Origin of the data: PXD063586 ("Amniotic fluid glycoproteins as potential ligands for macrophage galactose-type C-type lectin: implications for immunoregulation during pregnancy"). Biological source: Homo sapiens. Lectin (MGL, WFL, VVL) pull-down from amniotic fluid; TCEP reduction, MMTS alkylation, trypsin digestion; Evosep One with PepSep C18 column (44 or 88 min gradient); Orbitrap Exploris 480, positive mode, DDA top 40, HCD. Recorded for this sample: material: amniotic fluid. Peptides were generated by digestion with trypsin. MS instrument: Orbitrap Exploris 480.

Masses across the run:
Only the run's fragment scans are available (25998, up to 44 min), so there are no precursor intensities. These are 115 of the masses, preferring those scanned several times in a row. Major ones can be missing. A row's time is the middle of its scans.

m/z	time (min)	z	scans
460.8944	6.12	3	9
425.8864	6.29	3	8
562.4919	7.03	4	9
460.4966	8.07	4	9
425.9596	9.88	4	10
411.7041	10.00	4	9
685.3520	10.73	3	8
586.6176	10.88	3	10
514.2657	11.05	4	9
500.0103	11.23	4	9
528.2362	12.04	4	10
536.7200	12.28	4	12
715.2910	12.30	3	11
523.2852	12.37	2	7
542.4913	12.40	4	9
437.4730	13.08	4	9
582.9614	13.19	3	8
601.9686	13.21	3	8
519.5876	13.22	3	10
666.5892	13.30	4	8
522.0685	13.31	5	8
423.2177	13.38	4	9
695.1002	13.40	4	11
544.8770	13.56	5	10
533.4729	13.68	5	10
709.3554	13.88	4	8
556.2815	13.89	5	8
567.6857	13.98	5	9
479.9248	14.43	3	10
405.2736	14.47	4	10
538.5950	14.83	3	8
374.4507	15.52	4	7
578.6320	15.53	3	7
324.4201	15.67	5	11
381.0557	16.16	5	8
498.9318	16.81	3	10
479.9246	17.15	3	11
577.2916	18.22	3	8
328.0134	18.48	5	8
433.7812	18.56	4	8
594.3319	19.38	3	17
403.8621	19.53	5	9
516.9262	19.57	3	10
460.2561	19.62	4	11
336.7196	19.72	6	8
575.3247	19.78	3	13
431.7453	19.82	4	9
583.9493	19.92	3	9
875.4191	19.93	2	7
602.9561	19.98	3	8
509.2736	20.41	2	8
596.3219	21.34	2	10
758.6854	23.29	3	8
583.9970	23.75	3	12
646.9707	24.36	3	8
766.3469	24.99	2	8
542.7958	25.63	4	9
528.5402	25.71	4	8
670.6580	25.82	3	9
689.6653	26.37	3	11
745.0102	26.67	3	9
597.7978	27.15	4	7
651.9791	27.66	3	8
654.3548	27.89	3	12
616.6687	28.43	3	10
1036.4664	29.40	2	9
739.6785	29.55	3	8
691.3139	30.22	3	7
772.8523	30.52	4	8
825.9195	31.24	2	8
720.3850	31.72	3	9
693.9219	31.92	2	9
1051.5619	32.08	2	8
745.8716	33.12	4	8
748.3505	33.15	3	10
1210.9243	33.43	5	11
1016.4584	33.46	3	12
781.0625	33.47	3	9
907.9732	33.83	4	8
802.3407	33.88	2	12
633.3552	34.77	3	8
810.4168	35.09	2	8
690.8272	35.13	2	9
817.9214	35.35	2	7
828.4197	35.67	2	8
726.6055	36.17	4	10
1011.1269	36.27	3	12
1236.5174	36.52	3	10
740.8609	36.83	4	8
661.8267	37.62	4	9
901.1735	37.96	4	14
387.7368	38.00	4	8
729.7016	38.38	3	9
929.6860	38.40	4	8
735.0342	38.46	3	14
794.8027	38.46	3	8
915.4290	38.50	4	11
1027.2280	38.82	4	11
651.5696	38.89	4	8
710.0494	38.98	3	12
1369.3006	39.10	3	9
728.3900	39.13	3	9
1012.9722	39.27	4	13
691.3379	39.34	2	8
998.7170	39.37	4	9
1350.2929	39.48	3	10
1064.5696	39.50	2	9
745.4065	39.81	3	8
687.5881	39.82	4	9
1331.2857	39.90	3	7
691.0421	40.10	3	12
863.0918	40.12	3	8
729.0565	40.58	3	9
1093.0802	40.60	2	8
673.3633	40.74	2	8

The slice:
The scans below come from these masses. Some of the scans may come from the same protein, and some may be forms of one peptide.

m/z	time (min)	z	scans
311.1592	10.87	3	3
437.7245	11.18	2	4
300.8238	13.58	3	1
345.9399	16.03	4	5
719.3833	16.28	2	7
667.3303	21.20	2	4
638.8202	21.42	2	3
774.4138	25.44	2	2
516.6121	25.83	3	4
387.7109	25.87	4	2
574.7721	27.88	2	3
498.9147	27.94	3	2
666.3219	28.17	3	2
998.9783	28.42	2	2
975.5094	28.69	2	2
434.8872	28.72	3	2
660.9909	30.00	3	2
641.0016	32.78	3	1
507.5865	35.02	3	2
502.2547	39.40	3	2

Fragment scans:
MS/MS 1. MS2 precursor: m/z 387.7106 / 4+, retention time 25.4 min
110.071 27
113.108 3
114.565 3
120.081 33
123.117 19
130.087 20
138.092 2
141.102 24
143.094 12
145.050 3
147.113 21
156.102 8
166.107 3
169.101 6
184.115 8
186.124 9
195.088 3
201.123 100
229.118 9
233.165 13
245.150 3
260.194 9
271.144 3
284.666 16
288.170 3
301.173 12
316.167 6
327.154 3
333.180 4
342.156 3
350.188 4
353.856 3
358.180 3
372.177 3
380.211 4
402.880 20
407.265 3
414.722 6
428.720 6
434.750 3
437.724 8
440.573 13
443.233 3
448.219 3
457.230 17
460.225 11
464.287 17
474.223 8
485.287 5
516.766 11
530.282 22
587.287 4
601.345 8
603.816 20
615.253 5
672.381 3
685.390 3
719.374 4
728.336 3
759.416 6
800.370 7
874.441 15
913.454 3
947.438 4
ID: DLLFK[+57.0215]DSAHGFLK
Chance of being right: 90%
From: Serotransferrin (TF, P02787)
Ions assigned: 147.11: y1+; 260.19: y2+; 407.27: y3+; 464.29: y4+; 601.35: y5+; 301.17: y5++; 672.38: y6+; 759.42: y7+; 380.21: y7++; 874.44: y8+; 437.72: y8++; 530.28: y9++; 353.86: y9+++; 603.82: y10++; 402.88: y10+++; 440.57: y11+++; 229.12: b2+; 130.09: y1-NH3+; 428.72: y8-H2O++; 195.09: internal HG; 342.16: internal HGF; 448.22: internal FK[+57.0215]D; 110.07: imm(H); 120.08: imm(F)

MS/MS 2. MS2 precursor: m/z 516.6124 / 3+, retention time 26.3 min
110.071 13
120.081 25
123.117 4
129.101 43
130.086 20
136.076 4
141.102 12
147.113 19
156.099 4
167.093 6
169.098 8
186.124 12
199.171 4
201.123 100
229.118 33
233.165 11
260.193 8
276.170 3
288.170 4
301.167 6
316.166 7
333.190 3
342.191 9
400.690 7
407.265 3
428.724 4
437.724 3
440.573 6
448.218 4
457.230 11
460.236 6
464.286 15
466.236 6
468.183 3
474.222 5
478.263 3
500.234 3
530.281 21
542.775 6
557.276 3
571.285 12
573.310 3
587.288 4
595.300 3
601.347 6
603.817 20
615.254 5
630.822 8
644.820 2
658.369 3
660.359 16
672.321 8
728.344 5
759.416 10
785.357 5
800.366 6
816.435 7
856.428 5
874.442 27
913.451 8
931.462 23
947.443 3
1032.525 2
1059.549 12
ID: DLLFK[+57.0215]DSAHGFLK
Chance of being right: 45%
Other contenders: DLLFKDSAH[+57.0215]GFLK, 15%; DLLFKD[+57.0215]SAHGFLK, 10%
The site of the modification is ambiguous.
From: Serotransferrin (TF, P02787), if the peptide is right
Ions assigned (best match): 147.11: y1+; 407.27: y3+; 464.29: y4+; 601.35: y5+; 759.42: y7+; 874.44: y8+; 437.72: y8++; 1059.55: y9+; 530.28: y9++; 603.82: y10++; 660.36: y11++; 440.57: y11+++; 229.12: b2+; 542.78: b9++; 571.29: b10++; 644.82: b11++; 129.10: y1-H2O+; 130.09: y1-NH3+; 856.43: y8-H2O+; 428.72: y8-H2O++; 595.30: y10-NH3++; 201.12: a2+; 333.19: internal FK[+57.0215]; 448.22: internal FK[+57.0215]D; 110.07: imm(H); 120.08: imm(F)

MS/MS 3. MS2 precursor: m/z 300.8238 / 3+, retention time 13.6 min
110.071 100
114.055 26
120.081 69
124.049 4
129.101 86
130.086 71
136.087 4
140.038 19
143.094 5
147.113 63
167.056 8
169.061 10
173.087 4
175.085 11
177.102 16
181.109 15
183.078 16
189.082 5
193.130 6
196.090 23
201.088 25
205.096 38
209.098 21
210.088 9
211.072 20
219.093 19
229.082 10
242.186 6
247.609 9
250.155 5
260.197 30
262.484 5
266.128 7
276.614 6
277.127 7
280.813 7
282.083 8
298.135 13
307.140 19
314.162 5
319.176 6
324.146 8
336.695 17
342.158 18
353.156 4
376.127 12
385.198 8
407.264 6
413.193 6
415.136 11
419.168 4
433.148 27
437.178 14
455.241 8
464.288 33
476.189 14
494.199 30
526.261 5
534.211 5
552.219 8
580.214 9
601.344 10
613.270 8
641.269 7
Against scan 1, the neutral mass is about 647.36 Da lighter. The peaks in common include that scan's y1+, y2+, y3+, y4+ and y5+.
ID: [+26.0157]-DSAHGFLK
Chance of being right: 85%
From: Serotransferrin (TF, P02787)
Ions assigned: 147.11: y1+; 260.20: y2+; 407.26: y3+; 464.29: y4+; 601.34: y5+; 336.70: y6++; 229.08: b2+; 437.18: b4+; 219.09: b4++; 494.20: b5+; 641.27: b6+; 129.10: y1-H2O+; 130.09: y1-NH3+; 242.19: y2-H2O+; 211.07: b2-H2O+; 419.17: b4-H2O+; 210.09: b4-H2O++; 476.19: b5-H2O+; 114.06: a1+; 201.09: a2+; 613.27: a6+; 177.10: internal GF-CO; 205.10: internal GF; 342.16: internal HGF; 353.16: internal SAHG; 413.19: internal AHGF; 455.24: internal HGFL; 110.07: imm(H); 120.08: imm(F)

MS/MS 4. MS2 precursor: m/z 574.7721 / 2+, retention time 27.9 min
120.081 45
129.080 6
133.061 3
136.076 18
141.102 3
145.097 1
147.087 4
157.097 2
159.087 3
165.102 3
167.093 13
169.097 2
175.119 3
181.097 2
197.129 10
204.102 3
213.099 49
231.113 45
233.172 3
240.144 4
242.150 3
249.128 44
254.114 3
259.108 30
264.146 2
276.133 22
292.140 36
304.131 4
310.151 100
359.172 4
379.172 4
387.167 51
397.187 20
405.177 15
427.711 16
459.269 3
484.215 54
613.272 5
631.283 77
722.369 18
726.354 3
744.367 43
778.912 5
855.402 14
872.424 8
ID: EFQLFSSPHG
Chance of being right: 99%
From: Serotransferrin (TF, P02787)
Ions assigned: 213.10: y2+; 310.15: y3+; 397.19: y4+; 484.22: y5+; 631.28: y6+; 744.37: y7+; 872.42: y8+; 405.18: b3+; 292.14: y3-H2O+; 379.17: y4-H2O+; 613.27: y6-H2O+; 726.35: y7-H2O+; 855.40: y8-NH3+; 427.71: y8-H2O++; 259.11: b2-H2O+; 387.17: b3-H2O+; 242.15: internal QL; 276.13: internal FQ; 120.08: imm(F)

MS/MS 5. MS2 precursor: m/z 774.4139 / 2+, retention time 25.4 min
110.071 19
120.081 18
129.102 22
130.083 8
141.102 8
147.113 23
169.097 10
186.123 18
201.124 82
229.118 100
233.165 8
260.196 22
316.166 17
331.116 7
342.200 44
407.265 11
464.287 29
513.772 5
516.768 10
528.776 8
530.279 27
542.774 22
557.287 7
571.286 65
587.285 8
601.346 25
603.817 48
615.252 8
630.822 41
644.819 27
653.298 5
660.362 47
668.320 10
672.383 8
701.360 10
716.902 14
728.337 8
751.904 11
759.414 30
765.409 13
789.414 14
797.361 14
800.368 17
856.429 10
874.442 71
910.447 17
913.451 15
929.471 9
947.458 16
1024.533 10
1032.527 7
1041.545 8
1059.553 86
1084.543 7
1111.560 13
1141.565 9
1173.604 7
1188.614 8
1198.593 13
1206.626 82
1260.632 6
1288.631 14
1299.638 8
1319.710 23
Same neutral mass as scan 1, at another charge and at about the same time. Recurring here: that scan's y3+, y4+, y5+, y6+, y7+, y8+, y9++ and y10++.
ID: DLLFK[+57.0215]DSAHGFLK
Chance of being right: 90%
From: Serotransferrin (TF, P02787)
Ions assigned: 147.11: y1+; 260.20: y2+; 407.27: y3+; 464.29: y4+; 601.35: y5+; 672.38: y6+; 759.41: y7+; 874.44: y8+; 1059.55: y9+; 530.28: y9++; 1206.63: y10+; 603.82: y10++; 1319.71: y11+; 660.36: y11++; 716.90: y12++; 229.12: b2+; 342.20: b3+; 789.41: b6+; 1084.54: b9+; 542.77: b9++; 1141.57: b10+; 571.29: b10++; 1288.63: b11+; 644.82: b11++; 701.36: b12++; 129.10: y1-H2O+; 856.43: y8-H2O+; 1041.55: y9-H2O+; 1188.61: y10-H2O+; 929.47: b8-H2O+; 201.12: a2+; 1260.63: a11+; 765.41: precursor-H2O++; 110.07: imm(H); 120.08: imm(F)

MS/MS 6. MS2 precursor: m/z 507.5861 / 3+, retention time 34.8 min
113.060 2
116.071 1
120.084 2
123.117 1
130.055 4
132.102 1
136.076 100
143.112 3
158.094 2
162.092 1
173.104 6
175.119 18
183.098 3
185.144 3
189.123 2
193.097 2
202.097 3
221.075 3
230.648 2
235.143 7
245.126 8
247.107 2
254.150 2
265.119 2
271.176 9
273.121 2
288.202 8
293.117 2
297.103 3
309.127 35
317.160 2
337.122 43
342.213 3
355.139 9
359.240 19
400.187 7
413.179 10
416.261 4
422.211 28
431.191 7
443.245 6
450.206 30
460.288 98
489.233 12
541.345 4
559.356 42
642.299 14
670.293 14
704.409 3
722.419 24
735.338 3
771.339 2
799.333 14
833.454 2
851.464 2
ID: [+26.0157]-M[+15.9949]YLGYEYVTAIR
Chance of being right: 90%
From: Serotransferrin (TF, P02787)
Ions assigned: 175.12: y1+; 288.20: y2+; 359.24: y3+; 460.29: y4+; 230.65: y4++; 559.36: y5+; 722.42: y6+; 851.46: y7+; 337.12: b2+; 450.21: b3+; 670.29: b5+; 799.33: b6+; 158.09: y1-NH3+; 271.18: y2-NH3+; 342.21: y3-NH3+; 541.35: y5-H2O+; 704.41: y6-H2O+; 833.45: y7-H2O+; 735.34: b6-CH4SO+; 309.13: a2+; 422.21: a3+; 642.30: a5+; 771.34: a6+; 136.08: imm(Y)

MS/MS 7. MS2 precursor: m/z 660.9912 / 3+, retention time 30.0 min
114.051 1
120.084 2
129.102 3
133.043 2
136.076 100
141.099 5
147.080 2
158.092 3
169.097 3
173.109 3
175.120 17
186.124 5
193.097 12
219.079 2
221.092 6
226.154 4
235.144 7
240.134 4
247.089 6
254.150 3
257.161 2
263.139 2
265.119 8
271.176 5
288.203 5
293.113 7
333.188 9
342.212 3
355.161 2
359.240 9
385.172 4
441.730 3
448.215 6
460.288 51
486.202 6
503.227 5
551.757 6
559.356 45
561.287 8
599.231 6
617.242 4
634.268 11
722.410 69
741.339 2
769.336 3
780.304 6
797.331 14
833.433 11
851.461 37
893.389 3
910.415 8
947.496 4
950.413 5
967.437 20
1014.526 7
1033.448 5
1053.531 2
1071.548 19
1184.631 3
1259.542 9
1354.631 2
ID: [+57.0215]-MDAKMYLGYEYVTAIR
Chance of being right: 40%
Other contenders: MDAK[+57.0215]MYLGYEYVTAIR, 25%; MD[+57.0215]AKMYLGYEYVTAIR, 5%
The site of the modification is ambiguous.
From: Serotransferrin (TF, P02787), if the peptide is right
Ions assigned (best match): 175.12: y1+; 288.20: y2+; 359.24: y3+; 460.29: y4+; 559.36: y5+; 851.46: y7+; 1014.53: y8+; 1071.55: y9+; 1184.63: y10+; 503.23: b4+; 634.27: b5+; 797.33: b6+; 910.42: b7+; 967.44: b8+; 1259.54: b10+; 158.09: y1-NH3+; 271.18: y2-NH3+; 342.21: y3-NH3+; 1053.53: y9-H2O+; 486.20: b4-NH3+; 617.24: b5-NH3+; 780.30: b6-NH3+; 893.39: b7-NH3+; 950.41: b8-NH3+; 769.34: a6+; 193.10: internal GY-CO; 221.09: internal GY; 235.14: internal YV-CO; 263.14: internal YV; 265.12: internal YE-CO; 293.11: internal YE; 136.08: imm(Y)

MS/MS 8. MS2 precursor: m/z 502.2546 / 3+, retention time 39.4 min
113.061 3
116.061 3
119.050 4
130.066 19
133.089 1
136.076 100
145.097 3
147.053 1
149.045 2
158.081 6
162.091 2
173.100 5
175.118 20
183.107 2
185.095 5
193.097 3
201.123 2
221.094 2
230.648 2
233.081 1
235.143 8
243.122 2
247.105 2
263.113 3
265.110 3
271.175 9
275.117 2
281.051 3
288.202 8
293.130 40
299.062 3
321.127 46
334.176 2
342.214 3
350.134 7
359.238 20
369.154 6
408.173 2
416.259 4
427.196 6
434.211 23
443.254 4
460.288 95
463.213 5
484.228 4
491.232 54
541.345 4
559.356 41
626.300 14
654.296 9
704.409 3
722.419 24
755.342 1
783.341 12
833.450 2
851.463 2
Relative to scan 6, this peptide measures about 15.99 Da lighter. Shared peaks include scan 6's y1+, y2+, y3+, y4+, y4++, y5+, y6+ and y7+. Moved by the same mass: that scan's b2+ to 321.13, b3+ to 434.21, b5+ to 654.30, b6+ to 783.34.
ID: [+26.0157]-MYLGYEYVTAIR
Chance of being right: 90%
From: Serotransferrin (TF, P02787)
Ions assigned: 175.12: y1+; 288.20: y2+; 359.24: y3+; 460.29: y4+; 230.65: y4++; 559.36: y5+; 722.42: y6+; 851.46: y7+; 321.13: b2+; 434.21: b3+; 491.23: b4+; 654.30: b5+; 783.34: b6+; 271.18: y2-NH3+; 342.21: y3-NH3+; 541.35: y5-H2O+; 704.41: y6-H2O+; 833.45: y7-H2O+; 293.13: a2+; 626.30: a5+; 755.34: a6+; 193.10: internal GY-CO; 201.12: internal VT; 221.09: internal GY; 334.18: internal YLG; 350.13: internal GYE; 136.08: imm(Y)

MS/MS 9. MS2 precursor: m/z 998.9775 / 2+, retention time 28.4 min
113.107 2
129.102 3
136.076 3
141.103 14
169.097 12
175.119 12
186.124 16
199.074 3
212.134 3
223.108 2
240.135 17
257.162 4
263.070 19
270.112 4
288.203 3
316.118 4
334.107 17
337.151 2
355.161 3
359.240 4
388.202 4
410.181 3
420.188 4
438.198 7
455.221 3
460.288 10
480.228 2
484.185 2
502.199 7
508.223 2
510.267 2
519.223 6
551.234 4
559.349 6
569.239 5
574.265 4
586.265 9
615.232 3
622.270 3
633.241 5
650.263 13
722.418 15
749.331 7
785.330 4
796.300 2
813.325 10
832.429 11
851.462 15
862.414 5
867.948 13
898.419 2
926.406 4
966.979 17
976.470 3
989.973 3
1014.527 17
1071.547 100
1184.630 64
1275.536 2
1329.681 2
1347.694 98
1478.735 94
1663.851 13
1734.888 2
Compared with scan 6, the neutral mass is about 476.20 Da heavier. Shared peaks include scan 6's y1+, y2+, y3+, y4+, y6+ and y7+. Shifted by that mass: scan 6's b2+ to 813.33 (b6+ here), b3+ to 926.41 (b7+ here), b6+ to 1275.54 (b10+ here).
ID: M[+15.9949]DAK[+57.0215]MYLGYEYVTAIR
Chance of being right: 90%
From: Serotransferrin (TF, P02787)
Ions assigned: 175.12: y1+; 288.20: y2+; 359.24: y3+; 460.29: y4+; 722.42: y6+; 851.46: y7+; 1014.53: y8+; 1071.55: y9+; 1184.63: y10+; 1347.69: y11+; 1478.74: y12+; 1663.85: y13+; 832.43: y13++; 1734.89: y14+; 867.95: y14++; 263.07: b2+; 334.11: b3+; 519.22: b4+; 650.26: b5+; 813.33: b6+; 926.41: b7+; 1275.54: b10+; 1329.68: y11-H2O+; 455.22: b4-CH4SO+; 502.20: b4-NH3+; 586.27: b5-CH4SO+; 633.24: b5-NH3+; 749.33: b6-CH4SO+; 796.30: b6-NH3+; 862.41: b7-CH4SO+; 622.27: a5+; 785.33: a6+; 898.42: a7+; 966.98: precursor-CH4SO++; 989.97: precursor-H2O++; 257.16: internal AK[+57.0215]; 388.20: internal AK[+57.0215]M; 480.23: internal K[+57.0215]MY; 136.08: imm(Y)

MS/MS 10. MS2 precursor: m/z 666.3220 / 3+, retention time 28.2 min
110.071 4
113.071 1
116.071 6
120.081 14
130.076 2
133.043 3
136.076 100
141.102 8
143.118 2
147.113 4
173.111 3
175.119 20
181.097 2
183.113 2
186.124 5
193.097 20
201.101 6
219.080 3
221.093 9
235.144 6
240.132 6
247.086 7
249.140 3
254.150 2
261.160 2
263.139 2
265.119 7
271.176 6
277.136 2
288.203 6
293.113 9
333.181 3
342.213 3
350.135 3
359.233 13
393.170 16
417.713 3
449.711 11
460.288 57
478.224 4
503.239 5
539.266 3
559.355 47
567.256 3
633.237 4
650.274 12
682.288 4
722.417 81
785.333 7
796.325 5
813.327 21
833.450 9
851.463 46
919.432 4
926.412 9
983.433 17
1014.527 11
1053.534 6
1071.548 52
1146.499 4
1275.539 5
ID: [+57.0215]-MDAKM[+15.9949]YLGYEYVTAIR
Chance of being right: 40%
Other contenders: M[+15.9949]DAK[+57.0215]MYLGYEYVTAIR, 15%; [+57.0215]-M[+15.9949]DAKMYLGYEYVTAIR, 15%
The site of the modification is ambiguous.
From: Serotransferrin (TF, P02787), if the peptide is right
Ions assigned (best match): 175.12: y1+; 288.20: y2+; 460.29: y4+; 559.36: y5+; 722.42: y6+; 851.46: y7+; 1014.53: y8+; 1071.55: y9+; 813.33: b6+; 926.41: b7+; 983.43: b8+; 1146.50: b9+; 1275.54: b10+; 271.18: y2-NH3+; 342.21: y3-NH3+; 833.45: y7-H2O+; 1053.53: y9-H2O+; 633.24: b5-NH3+; 919.43: b8-CH4SO+; 785.33: a6+; 193.10: internal GY-CO; 221.09: internal GY; 235.14: internal YV-CO; 263.14: internal YV; 265.12: internal YE-CO; 293.11: internal YE; 350.14: internal GYE; 136.08: imm(Y)

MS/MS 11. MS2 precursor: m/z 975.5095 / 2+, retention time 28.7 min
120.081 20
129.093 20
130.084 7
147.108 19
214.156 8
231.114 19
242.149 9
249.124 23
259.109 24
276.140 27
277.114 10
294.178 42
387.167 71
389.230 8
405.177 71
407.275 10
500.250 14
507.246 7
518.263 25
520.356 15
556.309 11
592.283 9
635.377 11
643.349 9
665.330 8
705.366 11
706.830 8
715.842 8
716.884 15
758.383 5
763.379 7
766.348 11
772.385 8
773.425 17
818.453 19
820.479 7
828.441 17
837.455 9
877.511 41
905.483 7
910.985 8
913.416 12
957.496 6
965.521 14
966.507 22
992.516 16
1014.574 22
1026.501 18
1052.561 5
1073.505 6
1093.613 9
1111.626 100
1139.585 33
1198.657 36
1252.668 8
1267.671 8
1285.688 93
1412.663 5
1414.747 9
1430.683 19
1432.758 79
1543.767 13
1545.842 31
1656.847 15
Against scan 4, this peptide measures about 801.47 Da heavier. Shared peaks include scan 4's b3+. Shifted by that mass: that scan's y2+ to 1014.57 (y8+ here), y3+ to 1111.63 (y9+ here), y4+ to 1198.66 (y10+ here), y5+ to 1285.69 (y11+ here), y6+ to 1432.76 (y12+ here).
ID: EFQLFSSPHGK[+57.0215]DLLFK
Chance of being right: 70%
From: Serotransferrin (TF, P02787), if the peptide is right
Ions assigned: 294.18: y2+; 520.36: y4+; 635.38: y5+; 877.51: y7+; 1014.57: y8+; 1111.63: y9+; 1198.66: y10+; 1285.69: y11+; 643.35: y11++; 1432.76: y12+; 716.88: y12++; 1545.84: y13+; 773.43: y13++; 837.46: y14++; 910.99: y15++; 277.11: b2+; 405.18: b3+; 518.26: b4+; 665.33: b5+; 1073.51: b9+; 1430.68: b12+; 715.84: b12++; 1543.77: b13+; 772.39: b13++; 1656.85: b14+; 130.08: y1-NH3+; 1093.61: y9-H2O+; 1267.67: y11-H2O+; 1414.75: y12-H2O+; 828.44: y14-H2O++; 259.11: b2-H2O+; 387.17: b3-H2O+; 500.25: b4-H2O+; 1412.66: b12-H2O+; 706.83: b12-H2O++; 763.38: b13-H2O++; 249.12: a2+; 966.51: precursor-H2O++; 214.16: internal QL-CO; 242.15: internal QL; 592.28: internal PHGK[+57.0215]D; 705.37: internal PHGK[+57.0215]DL; 120.08: imm(F)

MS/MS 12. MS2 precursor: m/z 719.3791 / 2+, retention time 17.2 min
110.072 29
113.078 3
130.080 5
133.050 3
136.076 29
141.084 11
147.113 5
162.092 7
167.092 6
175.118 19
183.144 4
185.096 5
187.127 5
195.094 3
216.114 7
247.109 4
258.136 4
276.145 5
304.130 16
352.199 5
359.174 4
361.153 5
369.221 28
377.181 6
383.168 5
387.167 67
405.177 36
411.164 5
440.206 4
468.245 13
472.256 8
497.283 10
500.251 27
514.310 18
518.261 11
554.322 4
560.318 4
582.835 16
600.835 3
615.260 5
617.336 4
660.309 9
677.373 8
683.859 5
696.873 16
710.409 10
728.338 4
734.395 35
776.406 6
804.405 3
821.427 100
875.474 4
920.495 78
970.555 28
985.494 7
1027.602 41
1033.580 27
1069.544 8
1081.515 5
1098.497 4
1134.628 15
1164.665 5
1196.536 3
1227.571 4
ID: DSAHGFLK[+114.0317]VPPR
Chance of being right: 80%
From: Serotransferrin (TF, P02787), if the peptide is right
Ions assigned: 175.12: y1+; 369.22: y3+; 710.41: y5+; 970.56: y7+; 1027.60: y8+; 514.31: y8++; 1164.67: y9+; 582.84: y9++; 411.16: b4+; 615.26: b6+; 728.34: b7+; 1069.54: b9+; 352.20: y3-NH3+; 383.17: a4+; 110.07: imm(H)

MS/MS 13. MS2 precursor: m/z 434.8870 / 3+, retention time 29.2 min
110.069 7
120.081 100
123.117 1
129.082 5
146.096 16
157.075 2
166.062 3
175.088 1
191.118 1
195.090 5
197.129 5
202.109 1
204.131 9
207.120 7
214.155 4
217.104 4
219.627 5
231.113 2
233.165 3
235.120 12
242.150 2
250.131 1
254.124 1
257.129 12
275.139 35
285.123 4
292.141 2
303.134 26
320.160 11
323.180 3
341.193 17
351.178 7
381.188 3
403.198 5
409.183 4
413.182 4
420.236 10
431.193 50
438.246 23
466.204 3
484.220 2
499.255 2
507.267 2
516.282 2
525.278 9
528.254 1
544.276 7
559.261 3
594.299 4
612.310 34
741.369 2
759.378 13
ID: [+26.0157]-EFQLFSSPHGK
Chance of being right: 90%
From: Serotransferrin (TF, P02787)
Ions assigned: 204.13: y2+; 341.19: y3+; 438.25: y4+; 219.63: y4++; 525.28: y5+; 612.31: y6+; 759.38: y7+; 303.13: b2+; 431.19: b3+; 544.28: b4+; 323.18: y3-H2O+; 420.24: y4-H2O+; 507.27: y5-H2O+; 594.30: y6-H2O+; 741.37: y7-H2O+; 285.12: b2-H2O+; 413.18: b3-H2O+; 275.14: a2+; 403.20: a3+; 516.28: a4+; 214.16: internal QL-CO; 235.12: internal PH; 242.15: internal QL; 292.14: internal PHG; 409.18: internal SSPH; 110.07: imm(H); 120.08: imm(F)

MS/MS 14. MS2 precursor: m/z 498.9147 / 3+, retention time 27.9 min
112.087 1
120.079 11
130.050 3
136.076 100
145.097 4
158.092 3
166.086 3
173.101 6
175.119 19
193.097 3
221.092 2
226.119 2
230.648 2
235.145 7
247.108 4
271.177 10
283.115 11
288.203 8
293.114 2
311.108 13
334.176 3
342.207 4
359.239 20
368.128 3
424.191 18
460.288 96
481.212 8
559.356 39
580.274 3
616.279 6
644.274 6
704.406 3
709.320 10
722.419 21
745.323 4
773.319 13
Against scan 6, this peptide measures about 26.01 Da lighter. The peaks in common include scan 6's y1+, y2+, y3+, y4+, y4++, y5+ and y6+. Shifted by that mass: scan 6's b2+ to 311.11, b3+ to 424.19, b5+ to 644.27, b6+ to 773.32.
ID: M[+15.9949]YLGYEYVTAIR
Chance of being right: 99%
From: Serotransferrin (TF, P02787)
Ions assigned: 175.12: y1+; 288.20: y2+; 359.24: y3+; 460.29: y4+; 230.65: y4++; 559.36: y5+; 722.42: y6+; 311.11: b2+; 424.19: b3+; 481.21: b4+; 644.27: b5+; 773.32: b6+; 158.09: y1-NH3+; 271.18: y2-NH3+; 704.41: y6-H2O+; 247.11: b2-CH4SO+; 580.27: b5-CH4SO+; 709.32: b6-CH4SO+; 283.12: a2+; 616.28: a5+; 745.32: a6+; 193.10: internal GY-CO; 221.09: internal GY; 293.11: internal YE; 334.18: internal YLG; 112.09: imm(R-NH3); 136.08: imm(Y)

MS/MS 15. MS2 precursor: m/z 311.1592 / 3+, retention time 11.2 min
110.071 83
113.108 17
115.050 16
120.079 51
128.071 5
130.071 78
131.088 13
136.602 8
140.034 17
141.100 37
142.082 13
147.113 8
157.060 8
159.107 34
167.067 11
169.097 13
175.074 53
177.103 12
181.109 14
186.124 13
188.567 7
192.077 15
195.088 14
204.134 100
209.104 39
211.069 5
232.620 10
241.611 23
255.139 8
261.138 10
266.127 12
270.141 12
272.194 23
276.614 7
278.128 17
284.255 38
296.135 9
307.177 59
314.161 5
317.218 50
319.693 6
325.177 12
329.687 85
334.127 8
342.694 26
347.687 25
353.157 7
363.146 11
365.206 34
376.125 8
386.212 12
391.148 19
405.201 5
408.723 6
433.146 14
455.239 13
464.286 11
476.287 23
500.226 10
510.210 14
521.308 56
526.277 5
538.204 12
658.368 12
ID: DSAHGFLK[+57.0215]
Chance of being right: 75%
From: Serotransferrin (TF, P02787), if the peptide is right
Ions assigned: 204.13: y1+; 317.22: y2+; 464.29: y3+; 521.31: y4+; 658.37: y5+; 329.69: y5++; 365.21: y6++; 408.72: y7++; 186.12: y1-H2O+; 266.13: internal AHG; 296.14: internal SAH; 353.16: internal SAHG; 455.24: internal HGFL; 110.07: imm(H); 120.08: imm(F)

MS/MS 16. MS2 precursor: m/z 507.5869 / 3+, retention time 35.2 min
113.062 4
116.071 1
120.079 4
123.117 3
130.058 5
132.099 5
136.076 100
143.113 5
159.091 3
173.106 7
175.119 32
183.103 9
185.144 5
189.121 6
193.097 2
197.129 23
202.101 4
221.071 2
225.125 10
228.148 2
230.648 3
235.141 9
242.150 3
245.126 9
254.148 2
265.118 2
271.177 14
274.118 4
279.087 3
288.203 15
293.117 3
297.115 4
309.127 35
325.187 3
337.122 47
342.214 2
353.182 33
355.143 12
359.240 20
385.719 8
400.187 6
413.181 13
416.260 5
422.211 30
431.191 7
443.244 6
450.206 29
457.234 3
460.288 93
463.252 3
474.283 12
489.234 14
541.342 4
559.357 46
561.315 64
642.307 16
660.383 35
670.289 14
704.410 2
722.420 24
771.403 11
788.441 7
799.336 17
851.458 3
Relative to scan 8, the neutral mass is about 16.00 Da heavier. Recurring here: scan 8's y1+, y2+, y3+, y4+, y4++, y5+, y6+ and y7+. Moved by the same mass: scan 8's b2+ to 337.12, b3+ to 450.21, b5+ to 670.29, b6+ to 799.34.
ID: [+42.0106]-MYLGYEYVTAIR
Chance of being right: 90%
From: Serotransferrin (TF, P02787)
Ions assigned: 175.12: y1+; 288.20: y2+; 359.24: y3+; 460.29: y4+; 230.65: y4++; 559.36: y5+; 722.42: y6+; 851.46: y7+; 337.12: b2+; 450.21: b3+; 670.29: b5+; 799.34: b6+; 271.18: y2-NH3+; 342.21: y3-NH3+; 541.34: y5-H2O+; 704.41: y6-H2O+; 309.13: a2+; 422.21: a3+; 136.08: imm(Y)

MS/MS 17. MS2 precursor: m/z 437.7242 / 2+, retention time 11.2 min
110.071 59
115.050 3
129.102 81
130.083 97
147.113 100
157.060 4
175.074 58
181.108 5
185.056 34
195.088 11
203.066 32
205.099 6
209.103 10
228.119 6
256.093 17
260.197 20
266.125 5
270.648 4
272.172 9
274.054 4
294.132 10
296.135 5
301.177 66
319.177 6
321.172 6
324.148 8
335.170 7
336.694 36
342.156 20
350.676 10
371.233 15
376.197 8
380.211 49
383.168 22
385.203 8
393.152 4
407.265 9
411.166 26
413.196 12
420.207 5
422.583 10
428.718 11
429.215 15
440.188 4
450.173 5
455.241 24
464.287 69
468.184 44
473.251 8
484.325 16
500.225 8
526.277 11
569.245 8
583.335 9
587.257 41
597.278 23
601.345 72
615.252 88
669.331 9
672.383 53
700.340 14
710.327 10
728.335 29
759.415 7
Compared with scan 3, the neutral mass is about 26.02 Da lighter. Recurring here: that scan's y1+, y2+, y3+, y4+, y5+ and y6++. Moved by the same mass: scan 3's b2+ to 203.07, b4+ to 411.17, b5+ to 468.18, b6+ to 615.25.
ID: DSAHGFLK
Chance of being right: 99%
From: Serotransferrin (TF, P02787)
Ions assigned: 147.11: y1+; 260.20: y2+; 407.27: y3+; 464.29: y4+; 601.35: y5+; 301.18: y5++; 672.38: y6+; 336.69: y6++; 759.42: y7+; 380.21: y7++; 203.07: b2+; 411.17: b4+; 468.18: b5+; 615.25: b6+; 728.34: b7+; 129.10: y1-H2O+; 185.06: b2-H2O+; 256.09: b3-H2O+; 393.15: b4-H2O+; 450.17: b5-H2O+; 710.33: b7-H2O+; 175.07: a2+; 383.17: a4+; 440.19: a5+; 587.26: a6+; 700.34: a7+; 428.72: precursor-H2O++; 429.22: precursor-NH3++; 181.11: internal AH-CO; 195.09: internal HG; 205.10: internal GF; 209.10: internal AH; 266.13: internal AHG; 296.14: internal SAH; 342.16: internal HGF; 413.20: internal AHGF; 455.24: internal HGFL; 110.07: imm(H)

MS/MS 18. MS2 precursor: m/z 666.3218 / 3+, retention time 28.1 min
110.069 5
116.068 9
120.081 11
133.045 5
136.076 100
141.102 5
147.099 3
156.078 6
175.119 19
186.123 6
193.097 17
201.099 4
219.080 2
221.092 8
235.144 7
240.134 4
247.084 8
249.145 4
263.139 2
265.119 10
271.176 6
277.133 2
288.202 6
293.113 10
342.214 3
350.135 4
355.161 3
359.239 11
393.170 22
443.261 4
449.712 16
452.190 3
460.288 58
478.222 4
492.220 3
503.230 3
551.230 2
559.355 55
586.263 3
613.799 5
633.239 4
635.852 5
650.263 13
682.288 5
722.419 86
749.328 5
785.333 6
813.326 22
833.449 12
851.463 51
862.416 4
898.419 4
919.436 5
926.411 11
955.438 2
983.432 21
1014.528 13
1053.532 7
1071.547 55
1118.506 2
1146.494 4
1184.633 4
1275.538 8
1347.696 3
ID: MDAK[+57.0215]M[+15.9949]YLGYEYVTAIR
Chance of being right: 40%
Other contenders: [+57.0215]-MDAKM[+15.9949]YLGYEYVTAIR, 20%; MD[+57.0215]AKM[+15.9949]YLGYEYVTAIR, 10%
The site of the modification is ambiguous.
From: Serotransferrin (TF, P02787), if the peptide is right
Ions assigned (best match): 175.12: y1+; 288.20: y2+; 359.24: y3+; 460.29: y4+; 559.36: y5+; 722.42: y6+; 851.46: y7+; 1014.53: y8+; 1071.55: y9+; 1184.63: y10+; 1347.70: y11+; 503.23: b4+; 650.26: b5+; 813.33: b6+; 926.41: b7+; 983.43: b8+; 492.22: b8++; 1146.49: b9+; 1275.54: b10+; 271.18: y2-NH3+; 342.21: y3-NH3+; 443.26: y4-NH3+; 833.45: y7-H2O+; 1053.53: y9-H2O+; 586.26: b5-CH4SO+; 633.24: b5-NH3+; 749.33: b6-CH4SO+; 862.42: b7-CH4SO+; 919.44: b8-CH4SO+; 219.08: a2+; 785.33: a6+; 898.42: a7+; 955.44: a8+; 1118.51: a9+; 193.10: internal GY-CO; 221.09: internal GY; 235.14: internal YV-CO; 263.14: internal YV; 265.12: internal YE-CO; 293.11: internal YE; 350.14: internal GYE; 136.08: imm(Y)

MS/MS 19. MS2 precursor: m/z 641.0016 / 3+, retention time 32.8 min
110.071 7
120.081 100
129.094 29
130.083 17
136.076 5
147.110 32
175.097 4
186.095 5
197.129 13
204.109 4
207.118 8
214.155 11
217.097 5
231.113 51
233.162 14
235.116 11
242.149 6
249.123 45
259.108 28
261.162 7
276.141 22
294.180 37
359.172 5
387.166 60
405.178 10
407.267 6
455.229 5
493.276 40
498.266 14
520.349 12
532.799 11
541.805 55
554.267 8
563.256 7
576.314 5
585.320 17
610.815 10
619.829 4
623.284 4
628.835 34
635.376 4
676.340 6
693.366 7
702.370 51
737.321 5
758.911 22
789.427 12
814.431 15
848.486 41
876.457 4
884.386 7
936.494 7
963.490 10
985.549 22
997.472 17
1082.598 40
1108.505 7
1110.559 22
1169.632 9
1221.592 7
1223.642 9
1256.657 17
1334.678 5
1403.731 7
Relative to scan 4, this peptide measures about 772.45 Da heavier. Recurring here: scan 4's b3+. Shifted by that mass: scan 4's y2+ to 985.55 (y8+ here), y3+ to 1082.60 (y9+ here), y4+ to 1169.63 (y10+ here), y5+ to 1256.66 (y11+ here), y6+ to 1403.73 (y12+ here).
ID: EFQLFSSPHGK[+27.9949]DLLFK
Chance of being right: 90%
From: Serotransferrin (TF, P02787)
Ions assigned: 294.18: y2+; 407.27: y3+; 520.35: y4+; 635.38: y5+; 848.49: y7+; 985.55: y8+; 493.28: y8++; 1082.60: y9+; 541.81: y9++; 1169.63: y10+; 585.32: y10++; 1256.66: y11+; 628.84: y11++; 1403.73: y12+; 702.37: y12++; 758.91: y13++; 405.18: b3+; 532.80: y9-H2O++; 576.31: y10-H2O++; 619.83: y11-H2O++; 693.37: y12-H2O++; 814.43: y14-NH3++; 259.11: b2-H2O+; 387.17: b3-H2O+; 249.12: a2+; 214.16: internal QL-CO; 242.15: internal QL; 563.26: internal PHGK[+27.9949]D; 676.34: internal PHGK[+27.9949]DL; 110.07: imm(H); 120.08: imm(F)

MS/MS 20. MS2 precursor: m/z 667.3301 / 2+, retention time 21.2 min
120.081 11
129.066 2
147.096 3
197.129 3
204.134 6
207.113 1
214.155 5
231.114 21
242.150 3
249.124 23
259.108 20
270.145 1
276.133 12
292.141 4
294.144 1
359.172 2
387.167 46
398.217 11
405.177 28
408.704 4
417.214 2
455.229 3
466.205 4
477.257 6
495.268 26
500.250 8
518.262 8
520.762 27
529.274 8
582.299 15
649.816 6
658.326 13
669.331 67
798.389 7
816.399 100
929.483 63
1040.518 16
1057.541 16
Relative to scan 4, this peptide measures about 185.12 Da heavier. Recurring here: scan 4's b3+. Shifted by that mass: that scan's y2+ to 398.22 (y3+ here), y3+ to 495.27 (y4+ here), y4+ to 582.30 (y5+ here), y5+ to 669.33 (y6+ here), y6+ to 816.40 (y7+ here).
ID: EFQLFSSPH[+57.0215]GK
Chance of being right: 65%
Other contenders: EFQLFSSPHGK[+57.0215], 5%
The site of the modification is ambiguous.
From: Serotransferrin (TF, P02787), if the peptide is right
Ions assigned (best match): 204.13: y2+; 398.22: y3+; 495.27: y4+; 582.30: y5+; 669.33: y6+; 816.40: y7+; 408.70: y7++; 929.48: y8+; 1057.54: y9+; 529.27: y9++; 405.18: b3+; 518.26: b4+; 477.26: y4-H2O+; 798.39: y7-H2O+; 1040.52: y9-NH3+; 520.76: y9-NH3++; 259.11: b2-H2O+; 387.17: b3-H2O+; 500.25: b4-H2O+; 249.12: a2+; 658.33: precursor-H2O++; 214.16: internal QL-CO; 242.15: internal QL; 276.13: internal FQ; 292.14: internal PH[+57.0215]; 466.21: internal SSPH[+57.0215]; 120.08: imm(F)

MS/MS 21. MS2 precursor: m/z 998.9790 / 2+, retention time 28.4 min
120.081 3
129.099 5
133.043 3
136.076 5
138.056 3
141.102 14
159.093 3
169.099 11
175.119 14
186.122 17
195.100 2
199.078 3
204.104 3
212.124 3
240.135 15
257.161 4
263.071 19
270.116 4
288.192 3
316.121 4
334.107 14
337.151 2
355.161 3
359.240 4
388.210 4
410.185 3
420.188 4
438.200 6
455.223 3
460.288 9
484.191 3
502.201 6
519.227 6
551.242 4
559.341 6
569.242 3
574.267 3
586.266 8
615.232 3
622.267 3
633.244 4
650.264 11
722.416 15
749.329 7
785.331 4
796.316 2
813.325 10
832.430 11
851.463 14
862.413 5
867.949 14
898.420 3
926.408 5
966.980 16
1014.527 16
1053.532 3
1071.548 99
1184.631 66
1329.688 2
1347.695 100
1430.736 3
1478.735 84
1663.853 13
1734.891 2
Same precursor as scan 9 and at about the same time. Recurring here: scan 9's y9+, y10+, y11+, y12+, y13+, y13++, y14+ and y14++.
ID: M[+15.9949]DAK[+57.0215]MYLGYEYVTAIR
Chance of being right: 90%
From: Serotransferrin (TF, P02787)
Ions assigned: 175.12: y1+; 359.24: y3+; 460.29: y4+; 722.42: y6+; 851.46: y7+; 1014.53: y8+; 1071.55: y9+; 1184.63: y10+; 1347.70: y11+; 1478.74: y12+; 1663.85: y13+; 832.43: y13++; 1734.89: y14+; 867.95: y14++; 263.07: b2+; 334.11: b3+; 519.23: b4+; 650.26: b5+; 813.33: b6+; 926.41: b7+; 1053.53: y9-H2O+; 1329.69: y11-H2O+; 455.22: b4-CH4SO+; 502.20: b4-NH3+; 586.27: b5-CH4SO+; 633.24: b5-NH3+; 749.33: b6-CH4SO+; 862.41: b7-CH4SO+; 622.27: a5+; 785.33: a6+; 898.42: a7+; 966.98: precursor-CH4SO++; 257.16: internal AK[+57.0215]; 136.08: imm(Y)

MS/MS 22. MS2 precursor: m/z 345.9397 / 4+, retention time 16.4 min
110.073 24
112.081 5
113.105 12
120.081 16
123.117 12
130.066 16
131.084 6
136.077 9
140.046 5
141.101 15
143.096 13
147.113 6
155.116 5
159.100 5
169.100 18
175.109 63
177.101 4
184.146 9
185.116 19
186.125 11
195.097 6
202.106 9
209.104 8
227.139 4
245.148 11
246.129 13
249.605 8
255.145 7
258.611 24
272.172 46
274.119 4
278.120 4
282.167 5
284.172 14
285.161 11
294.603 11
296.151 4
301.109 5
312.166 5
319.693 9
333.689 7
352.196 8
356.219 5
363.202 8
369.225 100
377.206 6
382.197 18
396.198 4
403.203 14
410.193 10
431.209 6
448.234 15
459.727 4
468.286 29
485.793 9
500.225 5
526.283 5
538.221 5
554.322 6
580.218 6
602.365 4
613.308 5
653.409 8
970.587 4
Relative to scan 17, this peptide measures about 506.30 Da heavier. Shifted by that mass, divided by the ion's charge: that scan's y1+ to 653.41 (y5+ here), y4+ to 970.59 (y8+ here), y5++ to 554.32 (y9++ here).
ID: DSAHGFLK[+57.0215]VPPR
Chance of being right: 90%
From: Serotransferrin (TF, P02787)
Ions assigned: 272.17: y2+; 369.23: y3+; 185.12: y3++; 468.29: y4+; 653.41: y5+; 970.59: y8+; 485.79: y8++; 554.32: y9++; 255.15: y2-NH3+; 352.20: y3-NH3+; 110.07: imm(H); 120.08: imm(F)

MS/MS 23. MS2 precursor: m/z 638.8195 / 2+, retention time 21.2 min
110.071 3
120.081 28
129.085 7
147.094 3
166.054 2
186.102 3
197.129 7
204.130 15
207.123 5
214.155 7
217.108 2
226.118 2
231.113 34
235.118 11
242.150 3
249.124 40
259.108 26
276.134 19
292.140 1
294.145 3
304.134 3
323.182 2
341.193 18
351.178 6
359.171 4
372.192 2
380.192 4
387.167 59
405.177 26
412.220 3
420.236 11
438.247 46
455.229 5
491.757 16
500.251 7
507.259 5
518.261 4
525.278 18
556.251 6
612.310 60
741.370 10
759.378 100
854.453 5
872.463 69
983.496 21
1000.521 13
Against scan 13, the neutral mass is about 26.01 Da lighter. Recurring here: that scan's y3+, y4+, y5+, y6+ and y7+. Moved by the same mass: scan 13's b3+ to 405.18, b4+ to 518.26.
ID: EFQLFSSPHGK
Chance of being right: 99%
From: Serotransferrin (TF, P02787)
Ions assigned: 341.19: y3+; 438.25: y4+; 525.28: y5+; 612.31: y6+; 759.38: y7+; 380.19: y7++; 872.46: y8+; 1000.52: y9+; 405.18: b3+; 518.26: b4+; 323.18: y3-H2O+; 420.24: y4-H2O+; 741.37: y7-H2O+; 854.45: y8-H2O+; 983.50: y9-NH3+; 491.76: y9-H2O++; 259.11: b2-H2O+; 387.17: b3-H2O+; 500.25: b4-H2O+; 249.12: a2+; 207.12: internal PH-CO; 214.16: internal QL-CO; 235.12: internal PH; 242.15: internal QL; 276.13: internal FQ; 292.14: internal PHG; 110.07: imm(H); 120.08: imm(F)

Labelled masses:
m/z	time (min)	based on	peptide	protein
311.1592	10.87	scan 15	DSAHGFLK[+57.0215] (uncertain)	TF, if the peptide is right
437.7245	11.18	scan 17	DSAHGFLK	TF
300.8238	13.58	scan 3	[+26.0157]-DSAHGFLK	TF
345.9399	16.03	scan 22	DSAHGFLK[+57.0215]VPPR	TF
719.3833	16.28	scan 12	DSAHGFLK[+114.0317]VPPR (uncertain)	TF, if the peptide is right
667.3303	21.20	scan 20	EFQLFSSPH[+57.0215]GK (uncertain)	TF, if the peptide is right
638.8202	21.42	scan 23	EFQLFSSPHGK	TF
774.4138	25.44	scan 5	DLLFK[+57.0215]DSAHGFLK	TF
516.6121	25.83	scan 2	DLLFK[+57.0215]DSAHGFLK (only a guess)	TF, if the peptide is right
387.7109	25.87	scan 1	DLLFK[+57.0215]DSAHGFLK	TF
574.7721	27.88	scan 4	EFQLFSSPHG	TF
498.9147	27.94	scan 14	M[+15.9949]YLGYEYVTAIR	TF
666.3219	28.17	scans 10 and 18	MDAK[+57.0215]M[+15.9949]YLGYEYVTAIR (only a guess)	TF, if the peptide is right
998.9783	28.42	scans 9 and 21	M[+15.9949]DAK[+57.0215]MYLGYEYVTAIR	TF
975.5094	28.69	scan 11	EFQLFSSPHGK[+57.0215]DLLFK (uncertain)	TF, if the peptide is right
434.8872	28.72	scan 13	[+26.0157]-EFQLFSSPHGK	TF
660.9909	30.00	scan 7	[+57.0215]-MDAKMYLGYEYVTAIR (only a guess)	TF, if the peptide is right
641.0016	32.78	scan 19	EFQLFSSPHGK[+27.9949]DLLFK	TF
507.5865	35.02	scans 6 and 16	[+26.0157]-M[+15.9949]YLGYEYVTAIR	TF
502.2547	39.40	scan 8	[+26.0157]-MYLGYEYVTAIR	TF

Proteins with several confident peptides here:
- Scans 1, 3, 4, 5, 6, 8, 9, 13, 14, 16, 17, 19, 21, 22 and 23: 8 peptides of Serotransferrin (TF, P02787). These scans cover residues 300-343 of its 698 residues. Scans 2, 7, 10, 11, 12, 15, 18 and 20 may belong here too.